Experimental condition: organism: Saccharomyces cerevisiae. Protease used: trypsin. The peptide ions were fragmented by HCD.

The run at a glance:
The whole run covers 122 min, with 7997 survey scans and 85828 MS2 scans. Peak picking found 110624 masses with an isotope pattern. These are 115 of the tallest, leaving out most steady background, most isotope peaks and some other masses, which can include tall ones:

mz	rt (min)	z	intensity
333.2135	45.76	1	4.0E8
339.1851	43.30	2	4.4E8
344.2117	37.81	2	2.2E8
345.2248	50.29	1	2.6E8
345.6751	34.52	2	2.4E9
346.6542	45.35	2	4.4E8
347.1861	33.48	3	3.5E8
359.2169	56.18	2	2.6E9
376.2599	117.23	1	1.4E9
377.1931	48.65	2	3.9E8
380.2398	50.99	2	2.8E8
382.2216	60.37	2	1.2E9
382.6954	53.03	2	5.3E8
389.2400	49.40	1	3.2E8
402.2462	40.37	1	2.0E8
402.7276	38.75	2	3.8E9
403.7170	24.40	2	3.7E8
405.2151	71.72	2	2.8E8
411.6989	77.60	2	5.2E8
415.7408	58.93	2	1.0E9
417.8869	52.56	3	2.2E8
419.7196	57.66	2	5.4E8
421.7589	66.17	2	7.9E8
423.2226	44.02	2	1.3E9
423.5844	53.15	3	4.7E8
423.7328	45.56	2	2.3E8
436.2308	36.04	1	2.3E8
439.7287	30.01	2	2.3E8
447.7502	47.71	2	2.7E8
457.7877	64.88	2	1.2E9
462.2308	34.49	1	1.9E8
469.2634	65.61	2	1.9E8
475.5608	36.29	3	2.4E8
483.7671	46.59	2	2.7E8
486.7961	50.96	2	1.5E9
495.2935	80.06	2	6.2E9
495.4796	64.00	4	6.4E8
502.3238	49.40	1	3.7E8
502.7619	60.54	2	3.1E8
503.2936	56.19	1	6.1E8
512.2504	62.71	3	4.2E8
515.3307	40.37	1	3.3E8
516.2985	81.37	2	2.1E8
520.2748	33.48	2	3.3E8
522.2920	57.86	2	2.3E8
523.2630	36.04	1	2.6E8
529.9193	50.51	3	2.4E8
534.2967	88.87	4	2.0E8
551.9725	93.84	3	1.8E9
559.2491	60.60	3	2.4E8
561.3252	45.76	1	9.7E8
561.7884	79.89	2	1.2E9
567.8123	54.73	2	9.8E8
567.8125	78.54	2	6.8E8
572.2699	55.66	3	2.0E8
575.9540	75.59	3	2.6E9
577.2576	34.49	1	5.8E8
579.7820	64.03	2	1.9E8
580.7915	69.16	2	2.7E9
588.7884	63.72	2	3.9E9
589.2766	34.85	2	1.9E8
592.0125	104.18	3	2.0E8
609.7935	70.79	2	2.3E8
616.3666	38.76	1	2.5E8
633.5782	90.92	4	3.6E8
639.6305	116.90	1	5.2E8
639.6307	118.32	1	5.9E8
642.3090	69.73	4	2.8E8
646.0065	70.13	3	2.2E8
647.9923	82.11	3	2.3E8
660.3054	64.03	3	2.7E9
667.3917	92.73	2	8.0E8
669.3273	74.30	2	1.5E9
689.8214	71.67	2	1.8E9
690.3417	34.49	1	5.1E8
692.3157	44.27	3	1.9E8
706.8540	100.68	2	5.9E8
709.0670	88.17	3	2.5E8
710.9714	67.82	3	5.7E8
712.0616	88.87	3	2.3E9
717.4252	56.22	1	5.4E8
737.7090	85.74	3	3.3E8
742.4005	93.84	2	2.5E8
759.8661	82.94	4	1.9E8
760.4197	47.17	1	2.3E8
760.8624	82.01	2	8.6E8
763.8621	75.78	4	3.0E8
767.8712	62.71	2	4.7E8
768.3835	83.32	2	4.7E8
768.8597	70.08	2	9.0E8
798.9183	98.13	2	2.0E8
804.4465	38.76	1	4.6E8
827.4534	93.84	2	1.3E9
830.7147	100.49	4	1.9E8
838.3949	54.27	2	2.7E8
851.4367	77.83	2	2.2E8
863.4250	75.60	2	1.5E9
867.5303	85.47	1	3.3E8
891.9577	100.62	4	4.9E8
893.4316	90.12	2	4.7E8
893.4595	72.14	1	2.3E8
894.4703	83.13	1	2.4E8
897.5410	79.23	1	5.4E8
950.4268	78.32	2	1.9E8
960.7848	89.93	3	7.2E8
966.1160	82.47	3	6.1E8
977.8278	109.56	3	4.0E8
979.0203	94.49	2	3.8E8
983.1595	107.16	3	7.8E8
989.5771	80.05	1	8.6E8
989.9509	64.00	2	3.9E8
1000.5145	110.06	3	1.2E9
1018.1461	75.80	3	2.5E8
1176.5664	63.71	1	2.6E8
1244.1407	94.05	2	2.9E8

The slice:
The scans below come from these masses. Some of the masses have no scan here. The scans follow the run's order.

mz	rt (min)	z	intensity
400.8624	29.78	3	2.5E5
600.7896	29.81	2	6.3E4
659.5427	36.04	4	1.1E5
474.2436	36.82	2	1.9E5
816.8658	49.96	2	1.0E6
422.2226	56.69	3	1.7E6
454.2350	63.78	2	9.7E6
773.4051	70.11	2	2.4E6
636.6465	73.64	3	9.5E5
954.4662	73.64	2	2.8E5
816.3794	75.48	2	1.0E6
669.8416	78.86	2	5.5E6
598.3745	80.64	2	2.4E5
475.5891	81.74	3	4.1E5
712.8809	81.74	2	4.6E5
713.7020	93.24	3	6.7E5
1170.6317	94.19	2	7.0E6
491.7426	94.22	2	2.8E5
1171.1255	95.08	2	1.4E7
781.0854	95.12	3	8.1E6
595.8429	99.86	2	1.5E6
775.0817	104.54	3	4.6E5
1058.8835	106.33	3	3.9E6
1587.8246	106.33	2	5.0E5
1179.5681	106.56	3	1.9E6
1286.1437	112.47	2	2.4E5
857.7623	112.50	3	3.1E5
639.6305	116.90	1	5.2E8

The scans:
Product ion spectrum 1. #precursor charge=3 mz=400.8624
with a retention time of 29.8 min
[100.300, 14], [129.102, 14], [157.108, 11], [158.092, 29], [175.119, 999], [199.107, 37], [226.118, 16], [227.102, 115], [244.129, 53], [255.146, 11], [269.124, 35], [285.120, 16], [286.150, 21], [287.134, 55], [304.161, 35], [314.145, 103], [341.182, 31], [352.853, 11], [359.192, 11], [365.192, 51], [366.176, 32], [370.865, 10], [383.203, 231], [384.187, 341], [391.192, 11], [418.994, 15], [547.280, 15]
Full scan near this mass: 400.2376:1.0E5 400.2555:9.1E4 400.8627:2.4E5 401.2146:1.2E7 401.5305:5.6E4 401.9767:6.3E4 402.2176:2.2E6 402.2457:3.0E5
Matched peaks:
ion	m/z
y1 +R	175.119
y3 +TD	391.192
y5 +GV	547.280
y1-H2O	157.108
y1-NH3	158.092
internal-TGVT	359.192
Best match: RGHDSTGVTDR
Probability correct: 0.90

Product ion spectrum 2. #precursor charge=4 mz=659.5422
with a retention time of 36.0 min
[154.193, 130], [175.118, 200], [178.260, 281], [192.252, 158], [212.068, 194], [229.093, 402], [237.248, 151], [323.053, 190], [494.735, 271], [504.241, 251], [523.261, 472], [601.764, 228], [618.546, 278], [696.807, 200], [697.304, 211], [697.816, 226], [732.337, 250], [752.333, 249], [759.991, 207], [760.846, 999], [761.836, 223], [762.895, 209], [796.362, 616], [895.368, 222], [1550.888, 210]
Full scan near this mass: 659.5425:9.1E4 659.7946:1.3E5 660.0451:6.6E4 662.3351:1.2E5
Matched peaks:
ion	m/z
y1 +R	175.118
y7++	494.735
y11++	696.807
y12++ +A	732.337
y13++ +G	760.846
y14++ +A	796.362
b2 +NN	229.093
y13-NH3++	752.333
b2-NH3	212.068
y11++ 13C	697.304
Best match: NNLN[+0.9840]GSNNNTAGATSTDHQHHHHR
Probability correct: 0.60
Could also be: NNLNGSNN[+0.9840]NTAGATSTDHQHHHHR, probability 0.10; NNLNGSN[+0.9840]NNTAGATSTDHQHHHHR, probability 0.10; NNLNGSNNN[+0.9840]TAGATSTDHQHHHHR, probability 0.05

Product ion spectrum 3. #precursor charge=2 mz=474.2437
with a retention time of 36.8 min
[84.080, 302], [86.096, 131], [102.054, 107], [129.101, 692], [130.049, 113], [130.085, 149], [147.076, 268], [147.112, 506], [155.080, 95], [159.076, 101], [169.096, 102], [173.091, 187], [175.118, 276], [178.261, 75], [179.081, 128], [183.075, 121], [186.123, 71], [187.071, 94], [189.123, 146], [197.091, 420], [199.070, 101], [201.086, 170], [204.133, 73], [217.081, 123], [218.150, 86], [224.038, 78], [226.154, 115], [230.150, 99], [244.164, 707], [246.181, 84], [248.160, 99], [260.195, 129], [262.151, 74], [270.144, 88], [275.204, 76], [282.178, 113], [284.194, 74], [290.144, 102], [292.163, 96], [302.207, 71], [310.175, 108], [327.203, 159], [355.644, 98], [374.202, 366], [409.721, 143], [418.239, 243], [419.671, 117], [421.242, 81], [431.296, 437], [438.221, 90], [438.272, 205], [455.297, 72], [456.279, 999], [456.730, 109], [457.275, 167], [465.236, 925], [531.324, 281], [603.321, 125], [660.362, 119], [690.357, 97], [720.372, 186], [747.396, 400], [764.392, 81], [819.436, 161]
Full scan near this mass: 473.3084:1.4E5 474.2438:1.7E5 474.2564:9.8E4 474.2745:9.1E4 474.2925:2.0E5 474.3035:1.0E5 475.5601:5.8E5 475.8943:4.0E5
Matched peaks:
ion	m/z
y1 +R	175.118
y2 +D	290.144
y3 +K	418.239
y4 +L	531.324
y5 +E	660.362
y6 +S	747.396
y6++	374.202
y7++ +A	409.721
b2 +EA	201.086
b2-H2O	183.075
a1	102.054
a2	173.091
parent-H2O++	465.236
imm K-NH3	84.080
imm L/I	86.096
Best match: EASELKDR
Probability correct: 0.99

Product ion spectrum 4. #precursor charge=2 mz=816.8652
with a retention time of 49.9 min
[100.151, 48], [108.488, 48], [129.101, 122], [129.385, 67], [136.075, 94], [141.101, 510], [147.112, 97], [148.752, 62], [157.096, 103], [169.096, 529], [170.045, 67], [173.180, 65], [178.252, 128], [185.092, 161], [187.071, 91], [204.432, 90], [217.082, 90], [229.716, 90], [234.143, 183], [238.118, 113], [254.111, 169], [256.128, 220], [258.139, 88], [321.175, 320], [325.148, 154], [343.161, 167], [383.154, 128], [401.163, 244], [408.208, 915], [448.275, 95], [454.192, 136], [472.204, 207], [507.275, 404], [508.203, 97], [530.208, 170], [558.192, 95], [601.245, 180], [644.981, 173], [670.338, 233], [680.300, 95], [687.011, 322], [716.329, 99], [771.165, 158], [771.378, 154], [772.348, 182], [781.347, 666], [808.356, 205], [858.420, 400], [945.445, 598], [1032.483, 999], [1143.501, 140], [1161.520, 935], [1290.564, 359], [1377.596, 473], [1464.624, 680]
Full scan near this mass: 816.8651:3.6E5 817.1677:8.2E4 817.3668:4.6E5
Matched peaks:
ion	m/z
y1 +K	147.112
y2 +S	234.143
y3 +S	321.175
y4 +S	408.208
y5 +V	507.275
y6 +Y	670.338
y7 +T	771.378
y8 +S	858.420
y9 +S	945.445
y10 +S	1032.483
y11 +E	1161.520
y12 +E	1290.564
y13 +S	1377.596
y14 +S	1464.624
y15++ +P	781.347
b2 +AP	169.096
b3 +S	256.128
b4 +S	343.161
b5 +E	472.204
b6 +E	601.245
y1-H2O	129.101
y11-H2O	1143.501
y13-H2O++	680.300
y15-H2O++	772.348
b3-H2O	238.118
b4-H2O	325.148
b5-H2O	454.192
a2	141.101
parent-NH3++	808.356
internal-PS-CO	157.096
internal-PS	185.092
internal-SE	217.082
internal-PSSE	401.163
internal-PSSEE	530.208
imm Y	136.075
Best match: APSSEESSSTYVSSSK
Probability correct: 0.99

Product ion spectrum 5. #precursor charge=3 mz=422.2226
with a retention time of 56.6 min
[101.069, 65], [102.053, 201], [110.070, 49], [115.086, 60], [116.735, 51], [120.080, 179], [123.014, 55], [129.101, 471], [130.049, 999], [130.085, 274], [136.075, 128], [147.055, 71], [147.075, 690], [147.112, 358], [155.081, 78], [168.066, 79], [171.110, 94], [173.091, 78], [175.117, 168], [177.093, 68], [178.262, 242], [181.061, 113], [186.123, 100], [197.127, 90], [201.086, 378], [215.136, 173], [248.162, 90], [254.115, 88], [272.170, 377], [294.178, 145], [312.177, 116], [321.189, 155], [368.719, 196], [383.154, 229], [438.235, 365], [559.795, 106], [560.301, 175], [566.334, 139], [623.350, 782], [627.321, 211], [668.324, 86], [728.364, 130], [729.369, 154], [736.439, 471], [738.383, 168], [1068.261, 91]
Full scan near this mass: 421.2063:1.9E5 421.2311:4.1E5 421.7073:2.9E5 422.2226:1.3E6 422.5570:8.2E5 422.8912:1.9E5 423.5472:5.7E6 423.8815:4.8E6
Matched peaks:
ion	m/z
y1 +K	147.112
y3 +YQ	438.235
y4 +K	566.334
y5 +G	623.350
y5++	312.177
b2 +[+42.0106]-AS	201.086
y1-H2O	129.101
y1-NH3	130.085
b3-H2O	254.115
b4-H2O	383.154
a2	173.091
imm Q	101.069
imm E	102.053
imm Y	136.075
Best match: [+42.0106]-ASAELQGKYQK
Probability correct: 0.60
Could also be: [+42.0106]-ASAEQLGKYQK, probability 0.40
The order of two neighbouring residues is in doubt.

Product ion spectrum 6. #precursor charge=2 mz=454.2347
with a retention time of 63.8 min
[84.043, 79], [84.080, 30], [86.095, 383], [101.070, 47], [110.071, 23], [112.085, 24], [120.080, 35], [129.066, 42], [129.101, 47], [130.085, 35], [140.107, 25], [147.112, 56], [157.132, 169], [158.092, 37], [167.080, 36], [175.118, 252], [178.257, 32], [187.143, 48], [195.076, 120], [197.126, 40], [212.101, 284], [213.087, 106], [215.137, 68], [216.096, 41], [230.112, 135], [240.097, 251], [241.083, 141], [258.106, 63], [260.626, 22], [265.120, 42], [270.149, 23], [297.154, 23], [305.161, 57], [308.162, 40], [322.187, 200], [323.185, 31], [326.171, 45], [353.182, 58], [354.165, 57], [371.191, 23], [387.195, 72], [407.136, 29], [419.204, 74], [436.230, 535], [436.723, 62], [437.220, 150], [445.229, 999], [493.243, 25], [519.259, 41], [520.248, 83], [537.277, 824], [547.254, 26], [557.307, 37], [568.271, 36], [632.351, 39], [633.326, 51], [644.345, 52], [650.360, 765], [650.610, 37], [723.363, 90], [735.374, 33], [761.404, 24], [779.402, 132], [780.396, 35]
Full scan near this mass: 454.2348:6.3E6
Matched peaks:
ion	m/z
y1 +R	175.118
y2 +F	322.187
y3 +N	436.230
y4 +T	537.277
y5 +L	650.360
y6 +E	779.402
b2 +QE	258.106
b3 +L	371.191
y1-NH3	158.092
y2-NH3	305.161
y3-NH3	419.204
y4-NH3	520.248
y4-NH3++	260.626
y5-H2O	632.351
b2-H2O	240.097
b2-NH3	241.083
b3-H2O	353.182
b3-NH3	354.165
b5-H2O	568.271
a1	101.070
a2	230.112
parent-H2O++	445.229
internal-LT-CO	187.143
internal-LT-H2O	197.126
internal-LT	215.137
internal-TN	216.096
imm E-H2O	84.043
imm L/I	86.095
imm R-NH3	112.085
imm F	120.080
Best match: QELTNFR
Probability correct: 0.99

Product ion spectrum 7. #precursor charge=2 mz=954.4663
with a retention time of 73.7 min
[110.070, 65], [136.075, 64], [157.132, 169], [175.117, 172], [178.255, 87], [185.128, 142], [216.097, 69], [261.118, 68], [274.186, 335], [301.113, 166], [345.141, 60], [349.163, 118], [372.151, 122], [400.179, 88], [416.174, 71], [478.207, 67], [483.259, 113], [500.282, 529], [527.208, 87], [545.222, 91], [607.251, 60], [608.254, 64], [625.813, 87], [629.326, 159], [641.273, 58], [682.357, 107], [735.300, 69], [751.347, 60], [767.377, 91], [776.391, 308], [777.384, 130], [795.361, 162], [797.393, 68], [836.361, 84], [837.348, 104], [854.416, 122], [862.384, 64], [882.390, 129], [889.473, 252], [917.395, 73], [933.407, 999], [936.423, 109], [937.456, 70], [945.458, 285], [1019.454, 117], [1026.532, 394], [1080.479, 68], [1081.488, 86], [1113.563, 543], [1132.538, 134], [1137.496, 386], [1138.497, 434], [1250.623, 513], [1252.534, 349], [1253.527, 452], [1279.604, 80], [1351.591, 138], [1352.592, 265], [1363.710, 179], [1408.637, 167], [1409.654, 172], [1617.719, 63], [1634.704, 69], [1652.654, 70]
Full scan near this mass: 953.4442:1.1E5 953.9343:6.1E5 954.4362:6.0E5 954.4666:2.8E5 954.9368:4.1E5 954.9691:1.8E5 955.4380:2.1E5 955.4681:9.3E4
Matched peaks:
ion	m/z
y1 +R	175.117
y2 +V	274.186
y4 +PE	500.282
y5 +E	629.326
y6 +F	776.391
y7 +I	889.473
y8 +H	1026.532
y9 +S	1113.563
y10 +H	1250.623
y10++	625.813
y11 +L	1363.710
y11++	682.357
y13++ +TE	797.393
y14++ +N	854.416
b4	416.174
b5 +E	545.222
b7 +LH	795.361
b8 +S	882.390
b9 +H	1019.454
b10 +I	1132.538
b11 +F	1279.604
b12 +E	1408.637
y4-NH3	483.259
b5-H2O	527.208
b6-NH3	641.273
b14-NH3	1617.719
parent-H2O++	945.458
internal-NT	216.097
internal-ENT	345.141
imm H	110.070
Best match: AENTELHSHIFEPEVR
Probability correct: 0.99

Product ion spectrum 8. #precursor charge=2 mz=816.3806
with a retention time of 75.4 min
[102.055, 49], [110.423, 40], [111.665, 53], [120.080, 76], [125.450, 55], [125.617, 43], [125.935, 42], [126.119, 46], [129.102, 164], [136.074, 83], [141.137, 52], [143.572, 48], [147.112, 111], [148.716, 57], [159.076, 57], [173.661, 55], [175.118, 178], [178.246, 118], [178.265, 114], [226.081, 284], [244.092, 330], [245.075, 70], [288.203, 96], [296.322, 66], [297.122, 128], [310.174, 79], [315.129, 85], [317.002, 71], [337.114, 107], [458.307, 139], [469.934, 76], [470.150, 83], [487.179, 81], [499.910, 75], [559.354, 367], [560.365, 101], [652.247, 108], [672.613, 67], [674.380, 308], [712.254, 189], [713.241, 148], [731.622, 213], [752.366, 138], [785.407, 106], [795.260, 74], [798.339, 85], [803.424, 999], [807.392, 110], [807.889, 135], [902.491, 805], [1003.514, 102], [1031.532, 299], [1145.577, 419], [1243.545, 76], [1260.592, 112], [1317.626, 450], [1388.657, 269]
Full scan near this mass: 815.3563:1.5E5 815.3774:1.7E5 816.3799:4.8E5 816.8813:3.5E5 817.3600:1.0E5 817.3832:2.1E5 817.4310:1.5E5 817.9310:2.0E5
Matched peaks:
ion	m/z
y1 +R	175.118
y2 +L	288.203
y4 +GL	458.307
y5 +T	559.354
y6 +D	674.380
y7 +E	803.424
y8 +V	902.491
y9 +E	1031.532
y10 +N	1145.577
y11 +D	1260.592
y12 +G	1317.626
y13 +A	1388.657
b2 +EN	244.092
b3 +A	315.129
b5 +GD	487.179
y7-H2O	785.407
b2-H2O	226.081
b3-H2O	297.122
b5-NH3	470.150
b7-H2O	712.254
b7-NH3	713.241
a1	102.055
internal-TG	159.076
internal-ED	245.075
Best match: ENAGDNEVEDTGLLR
Probability correct: 0.99

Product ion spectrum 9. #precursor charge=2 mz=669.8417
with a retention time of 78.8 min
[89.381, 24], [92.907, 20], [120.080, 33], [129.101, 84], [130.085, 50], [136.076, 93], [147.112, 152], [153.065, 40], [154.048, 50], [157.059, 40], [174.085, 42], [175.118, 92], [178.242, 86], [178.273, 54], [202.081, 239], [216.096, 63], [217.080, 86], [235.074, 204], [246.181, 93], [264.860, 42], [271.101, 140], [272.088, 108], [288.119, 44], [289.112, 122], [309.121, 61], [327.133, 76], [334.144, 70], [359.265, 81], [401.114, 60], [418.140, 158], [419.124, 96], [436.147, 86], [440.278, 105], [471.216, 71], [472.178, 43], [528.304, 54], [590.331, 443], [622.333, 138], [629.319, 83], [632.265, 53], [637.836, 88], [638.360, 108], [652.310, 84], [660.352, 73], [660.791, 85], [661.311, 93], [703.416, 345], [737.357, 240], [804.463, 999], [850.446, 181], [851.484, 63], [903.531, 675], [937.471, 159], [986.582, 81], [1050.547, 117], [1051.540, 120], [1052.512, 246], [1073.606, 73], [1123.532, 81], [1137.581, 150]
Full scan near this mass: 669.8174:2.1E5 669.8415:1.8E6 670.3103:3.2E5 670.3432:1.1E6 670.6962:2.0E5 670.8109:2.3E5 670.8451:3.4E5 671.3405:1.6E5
Matched peaks:
ion	m/z
y1 +K	147.112
y2 +V	246.181
y3 +L	359.265
y5 +GC[+71.0371]	590.331
y6 +L	703.416
y7 +T	804.463
y8 +V	903.531
b2 +SN	202.081
b3 +S	289.112
b4 +M[+15.9949]	436.147
y1-H2O	129.101
y1-NH3	130.085
y10-CH4SO	1073.606
b3-H2O	271.101
b3-NH3	272.088
b4-H2O	418.140
b4-NH3	419.124
b5-CH4SO	471.216
a2	174.085
parent-CH4SO++	637.836
internal-SM[+15.9949]	235.074
internal-SM[+15.9949]V	334.144
Best match: SNSM[+15.9949]VTLGC[+71.0371]LVK
Probability correct: 0.90

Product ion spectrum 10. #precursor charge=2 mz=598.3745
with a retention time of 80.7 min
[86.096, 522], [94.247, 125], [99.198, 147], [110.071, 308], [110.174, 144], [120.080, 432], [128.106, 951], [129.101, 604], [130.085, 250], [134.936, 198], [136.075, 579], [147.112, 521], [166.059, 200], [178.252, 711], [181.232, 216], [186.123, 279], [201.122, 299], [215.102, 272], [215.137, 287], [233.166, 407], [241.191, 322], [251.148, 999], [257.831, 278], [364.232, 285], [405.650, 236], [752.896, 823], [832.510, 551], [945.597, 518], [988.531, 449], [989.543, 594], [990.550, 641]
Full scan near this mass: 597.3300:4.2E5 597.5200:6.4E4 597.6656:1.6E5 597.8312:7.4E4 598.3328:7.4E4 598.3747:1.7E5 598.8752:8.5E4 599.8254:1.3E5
Matched peaks:
ion	m/z
y1 +K	147.112
y8	832.510
y9 +I	945.597
b2 +LH	251.148
b3 +I	364.232
y1-H2O	129.101
y1-NH3	130.085
y2-NH3	201.122
imm L/I	86.096
imm H	110.071
Best match: LHITSLTVLAK
Probability correct: 0.90

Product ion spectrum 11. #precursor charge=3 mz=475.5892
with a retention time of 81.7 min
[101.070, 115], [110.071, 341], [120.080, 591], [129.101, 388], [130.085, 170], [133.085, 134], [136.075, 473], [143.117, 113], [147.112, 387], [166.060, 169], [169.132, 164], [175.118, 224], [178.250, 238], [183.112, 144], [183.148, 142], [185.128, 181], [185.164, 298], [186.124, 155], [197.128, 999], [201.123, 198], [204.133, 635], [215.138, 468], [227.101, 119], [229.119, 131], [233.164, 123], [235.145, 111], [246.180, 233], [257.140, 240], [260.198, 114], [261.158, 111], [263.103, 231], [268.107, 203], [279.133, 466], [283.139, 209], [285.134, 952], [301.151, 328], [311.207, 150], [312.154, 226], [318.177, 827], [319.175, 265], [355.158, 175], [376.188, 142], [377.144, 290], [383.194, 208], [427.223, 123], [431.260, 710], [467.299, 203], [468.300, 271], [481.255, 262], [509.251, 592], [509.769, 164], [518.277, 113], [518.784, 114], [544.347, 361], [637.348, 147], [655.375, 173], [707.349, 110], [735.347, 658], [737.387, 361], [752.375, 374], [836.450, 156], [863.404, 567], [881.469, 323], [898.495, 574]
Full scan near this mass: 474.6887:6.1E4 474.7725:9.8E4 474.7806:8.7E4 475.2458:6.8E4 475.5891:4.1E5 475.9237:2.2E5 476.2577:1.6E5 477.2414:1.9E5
Matched peaks:
ion	m/z
y1 +K	147.112
y2 +G	204.133
y3 +N	318.177
y4 +I	431.260
y5 +L	544.347
y8 +PEQ	898.495
y9++ +H	518.277
y1-H2O	129.101
y1-NH3	130.085
y2-H2O	186.124
y3-NH3	301.151
y6-NH3	655.375
y8-NH3	881.469
y9-NH3++	509.769
b4-H2O	509.251
b6-H2O	735.347
b7-H2O	863.404
a2	215.138
internal-PE	227.101
internal-LF-CO	233.164
internal-FH-CO	257.140
internal-LF	261.158
internal-FH	285.134
internal-PEQ	355.158
imm Q	101.070
imm H	110.071
imm F	120.080
Best match: ELFHPEQLINGK
Probability correct: 0.99

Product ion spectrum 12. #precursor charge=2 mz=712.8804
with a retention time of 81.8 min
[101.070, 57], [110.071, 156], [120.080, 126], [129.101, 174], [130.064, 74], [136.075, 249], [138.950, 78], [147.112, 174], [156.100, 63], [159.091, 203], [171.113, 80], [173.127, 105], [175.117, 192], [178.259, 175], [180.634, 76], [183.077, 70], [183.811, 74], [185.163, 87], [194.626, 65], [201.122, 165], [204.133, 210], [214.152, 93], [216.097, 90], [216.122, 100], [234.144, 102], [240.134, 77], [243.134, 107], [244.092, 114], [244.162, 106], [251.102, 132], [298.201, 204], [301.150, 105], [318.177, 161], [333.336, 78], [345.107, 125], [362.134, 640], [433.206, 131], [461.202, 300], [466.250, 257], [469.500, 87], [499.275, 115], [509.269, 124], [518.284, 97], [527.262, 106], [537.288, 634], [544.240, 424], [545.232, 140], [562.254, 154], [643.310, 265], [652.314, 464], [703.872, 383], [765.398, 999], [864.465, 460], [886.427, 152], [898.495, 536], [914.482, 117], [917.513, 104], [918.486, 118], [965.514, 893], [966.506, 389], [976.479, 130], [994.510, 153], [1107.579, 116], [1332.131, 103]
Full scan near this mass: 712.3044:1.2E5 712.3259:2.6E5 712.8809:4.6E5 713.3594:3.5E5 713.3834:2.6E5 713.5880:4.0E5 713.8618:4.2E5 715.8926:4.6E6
The same neutral mass as scan 11, at another charge and at about the same time. The peaks in common include scan 11's y1, y2, y3, y8 and y9++.
Matched peaks:
ion	m/z
y1 +K	147.112
y2 +G	204.133
y3 +N	318.177
y8	898.495
y9++ +H	518.284
b2 +EL	243.134
b4 +FH	527.262
b8	994.510
b9 +I	1107.579
y1-H2O	129.101
y3-NH3	301.150
y9-H2O++	509.269
b8-H2O	976.479
a8	966.506
parent-H2O++	703.872
imm Q	101.070
imm H	110.071
imm F	120.080
Best match: ELFHPEQLINGK
Probability correct: 0.99

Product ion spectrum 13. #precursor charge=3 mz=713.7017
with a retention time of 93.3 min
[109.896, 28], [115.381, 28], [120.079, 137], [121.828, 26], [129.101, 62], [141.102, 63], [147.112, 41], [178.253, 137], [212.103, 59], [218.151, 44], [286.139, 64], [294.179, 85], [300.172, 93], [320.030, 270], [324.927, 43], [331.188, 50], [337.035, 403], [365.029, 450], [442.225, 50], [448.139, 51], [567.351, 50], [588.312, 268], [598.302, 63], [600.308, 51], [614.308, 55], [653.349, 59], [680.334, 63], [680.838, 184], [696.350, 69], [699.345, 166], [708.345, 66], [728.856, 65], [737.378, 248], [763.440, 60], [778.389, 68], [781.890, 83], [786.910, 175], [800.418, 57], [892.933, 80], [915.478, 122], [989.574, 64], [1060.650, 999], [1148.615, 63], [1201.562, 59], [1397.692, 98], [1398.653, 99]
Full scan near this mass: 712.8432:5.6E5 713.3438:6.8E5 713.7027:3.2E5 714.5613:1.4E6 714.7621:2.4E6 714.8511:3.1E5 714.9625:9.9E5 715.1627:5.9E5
Matched peaks: none
Best match: none found

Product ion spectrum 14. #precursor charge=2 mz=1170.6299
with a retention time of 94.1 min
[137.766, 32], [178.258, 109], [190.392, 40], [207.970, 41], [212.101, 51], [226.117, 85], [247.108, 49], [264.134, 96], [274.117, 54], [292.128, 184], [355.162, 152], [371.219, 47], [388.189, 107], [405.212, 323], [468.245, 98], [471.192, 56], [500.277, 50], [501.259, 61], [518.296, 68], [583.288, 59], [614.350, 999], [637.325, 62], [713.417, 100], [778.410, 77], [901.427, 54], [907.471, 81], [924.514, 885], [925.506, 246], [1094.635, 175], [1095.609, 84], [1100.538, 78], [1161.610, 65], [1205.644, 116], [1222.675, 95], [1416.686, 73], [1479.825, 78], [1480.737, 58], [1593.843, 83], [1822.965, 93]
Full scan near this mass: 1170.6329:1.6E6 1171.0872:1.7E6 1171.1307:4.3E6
Matched peaks:
ion	m/z
y5	614.350
y6 +V	713.417
y8 +PN	924.514
y11 +QGL	1222.675
y14 +GSI	1479.825
y15 +N	1593.843
y17 +TQ	1822.965
b2 +QY	292.128
b3 +L	405.212
b4 +I	518.296
y11-NH3	1205.644
b2-H2O	274.117
b3-NH3	388.189
a2	264.134
internal-PN	212.101
internal-PQ	226.117
internal-PQE	355.162
internal-PQEL	468.245
Best match: QYLITQNGSIQGLPNVPQELK
Probability correct: 0.99

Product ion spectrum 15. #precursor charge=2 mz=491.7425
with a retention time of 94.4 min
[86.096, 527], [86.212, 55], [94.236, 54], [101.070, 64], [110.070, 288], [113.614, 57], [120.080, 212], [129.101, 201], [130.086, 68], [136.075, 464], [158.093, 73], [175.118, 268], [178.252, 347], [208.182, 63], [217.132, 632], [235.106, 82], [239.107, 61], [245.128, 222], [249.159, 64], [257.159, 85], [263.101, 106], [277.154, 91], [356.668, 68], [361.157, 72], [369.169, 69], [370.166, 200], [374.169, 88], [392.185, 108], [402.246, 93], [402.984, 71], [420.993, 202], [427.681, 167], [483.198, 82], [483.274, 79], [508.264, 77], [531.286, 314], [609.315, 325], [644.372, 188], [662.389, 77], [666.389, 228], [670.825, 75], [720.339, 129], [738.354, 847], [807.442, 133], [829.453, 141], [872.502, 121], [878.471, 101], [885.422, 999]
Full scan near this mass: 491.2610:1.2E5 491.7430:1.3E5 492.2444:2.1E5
Matched peaks:
ion	m/z
y1 +R	175.118
y3 +WF	508.264
y4 +T	609.315
y5 +E	738.354
y6 +F	885.422
b2 +PF	245.128
b3 +E	374.169
y1-NH3	158.093
y5-H2O	720.339
a2	217.132
imm F	120.080
Best match: PFETWFR
Probability correct: 0.98

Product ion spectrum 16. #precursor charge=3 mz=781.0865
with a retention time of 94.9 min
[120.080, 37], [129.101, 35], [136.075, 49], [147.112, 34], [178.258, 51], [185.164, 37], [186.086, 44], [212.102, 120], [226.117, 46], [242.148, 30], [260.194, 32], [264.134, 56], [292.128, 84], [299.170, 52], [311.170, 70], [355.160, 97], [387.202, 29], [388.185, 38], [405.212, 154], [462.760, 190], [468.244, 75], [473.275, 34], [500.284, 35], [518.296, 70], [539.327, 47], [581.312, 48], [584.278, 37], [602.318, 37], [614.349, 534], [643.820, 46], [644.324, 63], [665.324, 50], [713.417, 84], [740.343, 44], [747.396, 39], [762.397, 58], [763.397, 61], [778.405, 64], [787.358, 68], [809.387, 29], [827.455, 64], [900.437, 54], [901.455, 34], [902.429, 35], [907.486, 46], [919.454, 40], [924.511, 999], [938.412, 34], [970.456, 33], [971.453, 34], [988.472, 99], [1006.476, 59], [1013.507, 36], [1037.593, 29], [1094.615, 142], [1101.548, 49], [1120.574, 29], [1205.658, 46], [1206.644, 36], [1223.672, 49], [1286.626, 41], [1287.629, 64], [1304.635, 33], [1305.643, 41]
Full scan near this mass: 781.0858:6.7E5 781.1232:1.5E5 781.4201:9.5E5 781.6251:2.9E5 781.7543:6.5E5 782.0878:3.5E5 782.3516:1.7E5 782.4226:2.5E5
Relative to scan 14, this peptide measures about 0.99 Da heavier. Recurring here: that scan's b2, b3, b4, y5, y6 and y8.
Matched peaks:
ion	m/z
y1 +K	147.112
y2 +L	260.194
y5 +PQE	614.349
y6 +V	713.417
y7 +N	827.455
y8 +P	924.511
y8++	462.760
y9 +L	1037.593
y10 +G	1094.615
b2 +QY	292.128
b3 +L	405.212
b4 +I	518.296
b6 +TQ	747.396
b8 +N[+0.9840]G	919.454
b9 +S	1006.476
b12 +IQG	1304.635
y1-H2O	129.101
y5-NH3++	299.170
y8-NH3	907.486
y11-NH3	1205.658
b3-H2O	387.202
b3-NH3	388.185
b4-H2O	500.284
b5-NH3	602.318
b8-NH3	902.429
b9-H2O	988.472
b10-H2O	1101.548
b12-H2O	1286.626
b12-NH3	1287.629
a2	264.134
internal-QG	186.086
internal-PN	212.102
internal-PQ	226.117
internal-IQ	242.148
internal-PNV	311.170
internal-PQE	355.160
internal-PQEL	468.244
internal-PNVPQE	665.324
imm Y	136.075
b12 13C	1305.643
Best match: QYLITQN[+0.9840]GSIQGLPNVPQELK
Probability correct: 0.95

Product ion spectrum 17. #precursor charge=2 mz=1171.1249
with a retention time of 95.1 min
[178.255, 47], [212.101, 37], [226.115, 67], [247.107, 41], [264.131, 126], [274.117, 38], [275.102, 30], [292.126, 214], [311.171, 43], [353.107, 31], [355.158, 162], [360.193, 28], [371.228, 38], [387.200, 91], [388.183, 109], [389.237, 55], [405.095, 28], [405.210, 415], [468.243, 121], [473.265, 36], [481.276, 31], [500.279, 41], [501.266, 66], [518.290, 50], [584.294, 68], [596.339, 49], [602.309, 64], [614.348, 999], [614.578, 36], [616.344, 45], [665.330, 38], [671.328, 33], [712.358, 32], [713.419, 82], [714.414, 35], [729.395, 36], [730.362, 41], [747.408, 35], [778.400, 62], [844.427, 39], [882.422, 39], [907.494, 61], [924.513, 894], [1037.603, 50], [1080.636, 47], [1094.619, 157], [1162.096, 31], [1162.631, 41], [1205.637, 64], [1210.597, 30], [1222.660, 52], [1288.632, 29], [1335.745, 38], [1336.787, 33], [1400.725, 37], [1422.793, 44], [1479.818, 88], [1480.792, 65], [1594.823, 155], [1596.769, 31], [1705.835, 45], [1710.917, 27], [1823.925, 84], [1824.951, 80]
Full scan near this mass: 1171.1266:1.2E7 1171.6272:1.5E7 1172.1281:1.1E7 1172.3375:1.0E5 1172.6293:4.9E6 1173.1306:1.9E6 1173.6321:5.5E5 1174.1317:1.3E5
The same neutral mass as scan 16, at another charge and at about the same time. The peaks in common include that scan's b3, b4, b6, y5, y6, y8, y9 and y10.
Matched peaks:
ion	m/z
y3 +ELK	389.237
y5 +PQ	614.348
y6 +V	713.419
y8 +PN	924.513
y9 +L	1037.603
y10 +G	1094.619
y11 +Q	1222.660
y12 +I	1335.745
y13 +S	1422.793
y14 +G	1479.818
y15 +N[+0.9840]	1594.823
y17 +TQ	1823.925
b2 +QY	292.126
b3 +L	405.210
b4 +I	518.290
b6 +TQ	747.408
b17	1824.951
y3-H2O	371.228
y5-H2O	596.339
y8-NH3	907.494
y11-NH3	1205.637
b2-H2O	274.117
b2-NH3	275.102
b3-H2O	387.200
b3-NH3	388.183
b4-H2O	500.279
b4-NH3	501.266
b5-NH3	602.309
b6-H2O	729.395
b7-H2O	844.427
b13-NH3	1400.725
a2	264.131
parent-H2O++	1162.096
parent-NH3++	1162.631
internal-PN	212.101
internal-PNV	311.171
internal-PQE	355.158
internal-PQEL	468.243
Best match: QYLITQN[+0.9840]GSIQGLPNVPQELK
Probability correct: 0.95

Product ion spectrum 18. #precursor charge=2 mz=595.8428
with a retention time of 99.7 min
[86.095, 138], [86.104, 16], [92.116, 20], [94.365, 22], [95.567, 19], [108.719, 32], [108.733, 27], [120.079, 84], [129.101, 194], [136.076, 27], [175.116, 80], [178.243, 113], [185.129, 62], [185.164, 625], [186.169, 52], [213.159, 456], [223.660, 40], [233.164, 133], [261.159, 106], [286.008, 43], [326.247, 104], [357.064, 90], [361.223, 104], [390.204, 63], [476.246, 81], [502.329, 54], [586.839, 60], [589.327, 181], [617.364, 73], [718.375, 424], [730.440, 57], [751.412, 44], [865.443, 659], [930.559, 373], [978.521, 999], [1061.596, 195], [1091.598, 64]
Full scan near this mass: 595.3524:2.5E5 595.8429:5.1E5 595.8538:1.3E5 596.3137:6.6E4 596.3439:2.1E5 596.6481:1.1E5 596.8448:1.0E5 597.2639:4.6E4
Matched peaks:
ion	m/z
y1 +R	175.116
y3 +SV	361.223
y4 +D	476.246
y5 +L	589.327
y6 +E	718.375
y7 +F	865.443
y8 +L	978.521
y9 +I	1091.598
b2 +VI	213.159
b3 +L	326.247
a2	185.164
parent-H2O++	586.839
internal-LF-CO	233.164
internal-LF	261.159
internal-LFE	390.204
imm L/I	86.095
imm F	120.079
a2 13C	186.169
Best match: VILFELDSVR
Probability correct: 0.99
Looks chimeric with: KMSLIDLLTR [z=2] - y5 617.364, y6 730.440, y8 930.559, y9 1061.596

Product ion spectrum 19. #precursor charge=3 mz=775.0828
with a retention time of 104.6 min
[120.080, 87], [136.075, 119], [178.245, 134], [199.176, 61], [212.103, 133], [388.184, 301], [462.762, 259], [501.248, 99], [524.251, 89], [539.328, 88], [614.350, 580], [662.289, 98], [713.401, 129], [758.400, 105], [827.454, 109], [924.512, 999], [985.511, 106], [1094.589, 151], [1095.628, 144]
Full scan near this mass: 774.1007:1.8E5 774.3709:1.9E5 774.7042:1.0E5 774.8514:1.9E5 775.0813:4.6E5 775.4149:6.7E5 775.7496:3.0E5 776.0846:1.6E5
Relative to scan 14, the neutral mass is about 17.02 Da lighter. Recurring here: scan 14's y5 and y8. Shifted by that mass: that scan's b3 to 388.184.
Matched peaks:
ion	m/z
y5	614.350
y7 +NV	827.454
y8 +P	924.512
y8++	462.762
b3 +[-17.0265]-QYL	388.184
internal-PN	212.103
imm Y	136.075
Best match: [-17.0265]-QYLITQNGSIQGLPNVPQELK
Probability correct: 0.60

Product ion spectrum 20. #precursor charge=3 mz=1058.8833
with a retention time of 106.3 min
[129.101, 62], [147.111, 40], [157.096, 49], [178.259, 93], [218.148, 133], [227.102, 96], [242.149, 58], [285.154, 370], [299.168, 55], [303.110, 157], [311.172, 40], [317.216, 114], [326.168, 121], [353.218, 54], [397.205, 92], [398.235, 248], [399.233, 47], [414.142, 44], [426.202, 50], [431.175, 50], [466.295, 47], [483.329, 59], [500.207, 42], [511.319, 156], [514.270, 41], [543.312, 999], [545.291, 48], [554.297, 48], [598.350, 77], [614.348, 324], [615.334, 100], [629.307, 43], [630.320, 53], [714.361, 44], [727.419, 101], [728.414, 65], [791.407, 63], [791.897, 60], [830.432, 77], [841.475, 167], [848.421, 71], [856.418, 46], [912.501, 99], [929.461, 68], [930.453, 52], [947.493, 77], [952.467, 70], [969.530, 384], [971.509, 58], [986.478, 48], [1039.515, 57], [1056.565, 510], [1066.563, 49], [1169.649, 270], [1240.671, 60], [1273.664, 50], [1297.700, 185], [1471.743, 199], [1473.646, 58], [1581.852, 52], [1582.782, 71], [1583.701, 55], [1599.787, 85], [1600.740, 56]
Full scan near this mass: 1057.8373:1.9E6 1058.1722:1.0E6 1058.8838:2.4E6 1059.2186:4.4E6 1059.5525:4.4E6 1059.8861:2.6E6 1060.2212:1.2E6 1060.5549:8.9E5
Matched peaks:
ion	m/z
y1 +K	147.111
y2 +A	218.148
y3 +V	317.216
y5 +PE	543.312
y6 +A	614.348
y7 +L	727.419
y8 +N	841.475
y9 +A	912.501
y10 +G	969.530
y11 +S	1056.565
y12 +L	1169.649
y13 +A	1240.671
y14 +G	1297.700
y15 +C[+71.0371]	1471.743
y16 +Q	1599.787
b2 +GV	157.096
b3 +Q	285.154
b4 +L	398.235
b5 +L	511.319
b6 +S	598.350
b9 +SYV	947.493
y6-NH3++	299.168
y11-NH3	1039.515
y16-NH3	1582.782
y16-H2O++	791.407
y16-NH3++	791.897
y17-NH3++	848.421
b8-H2O	830.432
a2	129.101
internal-PE	227.102
internal-QL	242.149
internal-QC[+71.0371]	303.110
internal-PEV	326.168
internal-APEV	397.205
Best match: GVQLLSSYVTDELGIQC[+71.0371]GALSGANLAPEVAK
Probability correct: 0.90

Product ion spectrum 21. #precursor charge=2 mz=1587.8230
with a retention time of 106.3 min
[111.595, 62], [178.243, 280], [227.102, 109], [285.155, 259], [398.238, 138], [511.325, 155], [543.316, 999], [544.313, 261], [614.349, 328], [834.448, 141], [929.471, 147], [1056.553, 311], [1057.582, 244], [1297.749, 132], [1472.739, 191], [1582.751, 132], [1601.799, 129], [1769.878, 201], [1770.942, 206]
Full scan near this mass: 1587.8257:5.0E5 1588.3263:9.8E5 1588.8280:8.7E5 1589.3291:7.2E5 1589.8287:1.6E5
The same neutral mass as scan 20, at another charge and at about the same time. Recurring here: that scan's b3, b4, b5, y5, y6 and y11.
Matched peaks:
ion	m/z
y5	543.316
y6 +A	614.349
y11	1056.553
b3 +GVQ	285.155
b4 +L	398.238
b5 +L	511.325
internal-PE	227.102
Best match: GVQLLSSYVTDELGIQC[+71.0371]GALSGANLAPEVAK
Probability correct: 0.60

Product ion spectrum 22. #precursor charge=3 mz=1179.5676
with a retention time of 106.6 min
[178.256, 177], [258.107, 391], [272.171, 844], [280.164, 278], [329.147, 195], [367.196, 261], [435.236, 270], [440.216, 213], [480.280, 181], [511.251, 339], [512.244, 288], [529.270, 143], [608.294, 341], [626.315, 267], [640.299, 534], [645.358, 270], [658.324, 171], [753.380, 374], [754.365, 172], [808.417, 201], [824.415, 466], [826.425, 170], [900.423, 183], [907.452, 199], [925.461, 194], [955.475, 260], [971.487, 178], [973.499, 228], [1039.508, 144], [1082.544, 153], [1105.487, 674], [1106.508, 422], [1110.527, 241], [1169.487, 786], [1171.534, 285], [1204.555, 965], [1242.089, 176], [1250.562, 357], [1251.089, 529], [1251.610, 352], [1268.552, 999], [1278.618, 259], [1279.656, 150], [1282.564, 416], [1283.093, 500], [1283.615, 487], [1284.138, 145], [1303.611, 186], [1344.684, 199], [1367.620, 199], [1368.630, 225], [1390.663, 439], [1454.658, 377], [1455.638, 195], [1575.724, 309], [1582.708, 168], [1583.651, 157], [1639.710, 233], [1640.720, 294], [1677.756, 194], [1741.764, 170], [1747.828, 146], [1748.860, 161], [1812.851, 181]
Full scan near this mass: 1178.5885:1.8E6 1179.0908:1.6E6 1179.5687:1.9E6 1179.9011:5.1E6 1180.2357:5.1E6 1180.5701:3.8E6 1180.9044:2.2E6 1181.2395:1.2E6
Matched peaks: none
Best match: unassigned

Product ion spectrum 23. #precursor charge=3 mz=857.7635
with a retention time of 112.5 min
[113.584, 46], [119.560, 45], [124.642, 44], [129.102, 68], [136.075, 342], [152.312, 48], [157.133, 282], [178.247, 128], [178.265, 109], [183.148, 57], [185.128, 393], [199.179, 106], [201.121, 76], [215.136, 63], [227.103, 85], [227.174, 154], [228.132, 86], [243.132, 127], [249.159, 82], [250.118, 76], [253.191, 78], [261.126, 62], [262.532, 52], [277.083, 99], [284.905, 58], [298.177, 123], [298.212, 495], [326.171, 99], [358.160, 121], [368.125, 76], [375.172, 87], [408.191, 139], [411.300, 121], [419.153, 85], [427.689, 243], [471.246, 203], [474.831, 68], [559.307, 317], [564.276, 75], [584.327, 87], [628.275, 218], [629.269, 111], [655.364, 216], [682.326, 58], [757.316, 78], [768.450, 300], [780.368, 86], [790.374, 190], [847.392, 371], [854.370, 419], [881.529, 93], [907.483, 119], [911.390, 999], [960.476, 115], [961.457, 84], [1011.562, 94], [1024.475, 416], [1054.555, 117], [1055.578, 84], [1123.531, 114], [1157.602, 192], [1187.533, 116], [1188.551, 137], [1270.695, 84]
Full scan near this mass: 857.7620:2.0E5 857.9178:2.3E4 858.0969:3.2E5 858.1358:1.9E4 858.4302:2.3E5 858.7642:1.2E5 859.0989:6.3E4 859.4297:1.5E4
Matched peaks:
ion	m/z
y3 +M[+15.9949]NK	408.191
y5 +GY	628.275
y6 +E	757.316
y7 +P	854.370
y7++	427.689
y8 +G	911.390
y9 +L	1024.475
y10 +Y	1187.533
b2 +AI	185.128
b3 +L	298.212
b4 +L	411.300
b6 +ED	655.364
b7 +I	768.450
b8 +I	881.529
b10 +EM[+15.9949]	1157.602
b11 +L	1270.695
y1-H2O	129.102
y5-CH4SO	564.276
y7-CH4SO	790.374
y8-CH4SO	847.392
y9-CH4SO	960.476
a2	157.133
internal-IL-CO	199.179
internal-LE-CO	215.136
internal-PE	227.103
internal-IL	227.174
internal-LN	228.132
internal-LE	243.132
internal-M[+15.9949]L	261.126
internal-EM[+15.9949]	277.083
internal-LED	358.160
internal-GYM[+15.9949]	368.125
internal-LLED	471.246
imm Y	136.075
Best match: AILLEDIIEM[+15.9949]LNYLGPEGYM[+15.9949]NK
Probability correct: 0.99

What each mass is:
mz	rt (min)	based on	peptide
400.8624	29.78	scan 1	RGHDSTGVTDR
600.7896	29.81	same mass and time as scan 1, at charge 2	RGHDSTGVTDR
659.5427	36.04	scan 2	NNLN[+0.9840]GSNNNTAGATSTDHQHHHHR (uncertain)
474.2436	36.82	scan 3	EASELKDR
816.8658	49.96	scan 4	APSSEESSSTYVSSSK
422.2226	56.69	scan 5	[+42.0106]-ASAELQGKYQK (uncertain)
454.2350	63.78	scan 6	QELTNFR
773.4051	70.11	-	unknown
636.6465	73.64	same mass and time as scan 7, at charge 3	AENTELHSHIFEPEVR
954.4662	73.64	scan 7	AENTELHSHIFEPEVR
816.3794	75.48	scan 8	ENAGDNEVEDTGLLR
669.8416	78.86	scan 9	SNSM[+15.9949]VTLGC[+71.0371]LVK
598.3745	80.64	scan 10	LHITSLTVLAK
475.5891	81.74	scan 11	ELFHPEQLINGK
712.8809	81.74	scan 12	ELFHPEQLINGK
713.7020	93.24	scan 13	unknown
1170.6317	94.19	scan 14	QYLITQNGSIQGLPNVPQELK
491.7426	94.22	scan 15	PFETWFR
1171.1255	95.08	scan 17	QYLITQN[+0.9840]GSIQGLPNVPQELK
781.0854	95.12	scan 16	QYLITQN[+0.9840]GSIQGLPNVPQELK
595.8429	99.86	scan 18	VILFELDSVR
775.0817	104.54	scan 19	[-17.0265]-QYLITQNGSIQGLPNVPQELK (uncertain)
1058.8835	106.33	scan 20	GVQLLSSYVTDELGIQC[+71.0371]GALSGANLAPEVAK
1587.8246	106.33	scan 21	GVQLLSSYVTDELGIQC[+71.0371]GALSGANLAPEVAK (uncertain)
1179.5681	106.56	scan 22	unknown
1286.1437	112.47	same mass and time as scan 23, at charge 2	AILLEDIIEM[+15.9949]LNYLGPEGYM[+15.9949]NK
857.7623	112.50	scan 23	AILLEDIIEM[+15.9949]LNYLGPEGYM[+15.9949]NK
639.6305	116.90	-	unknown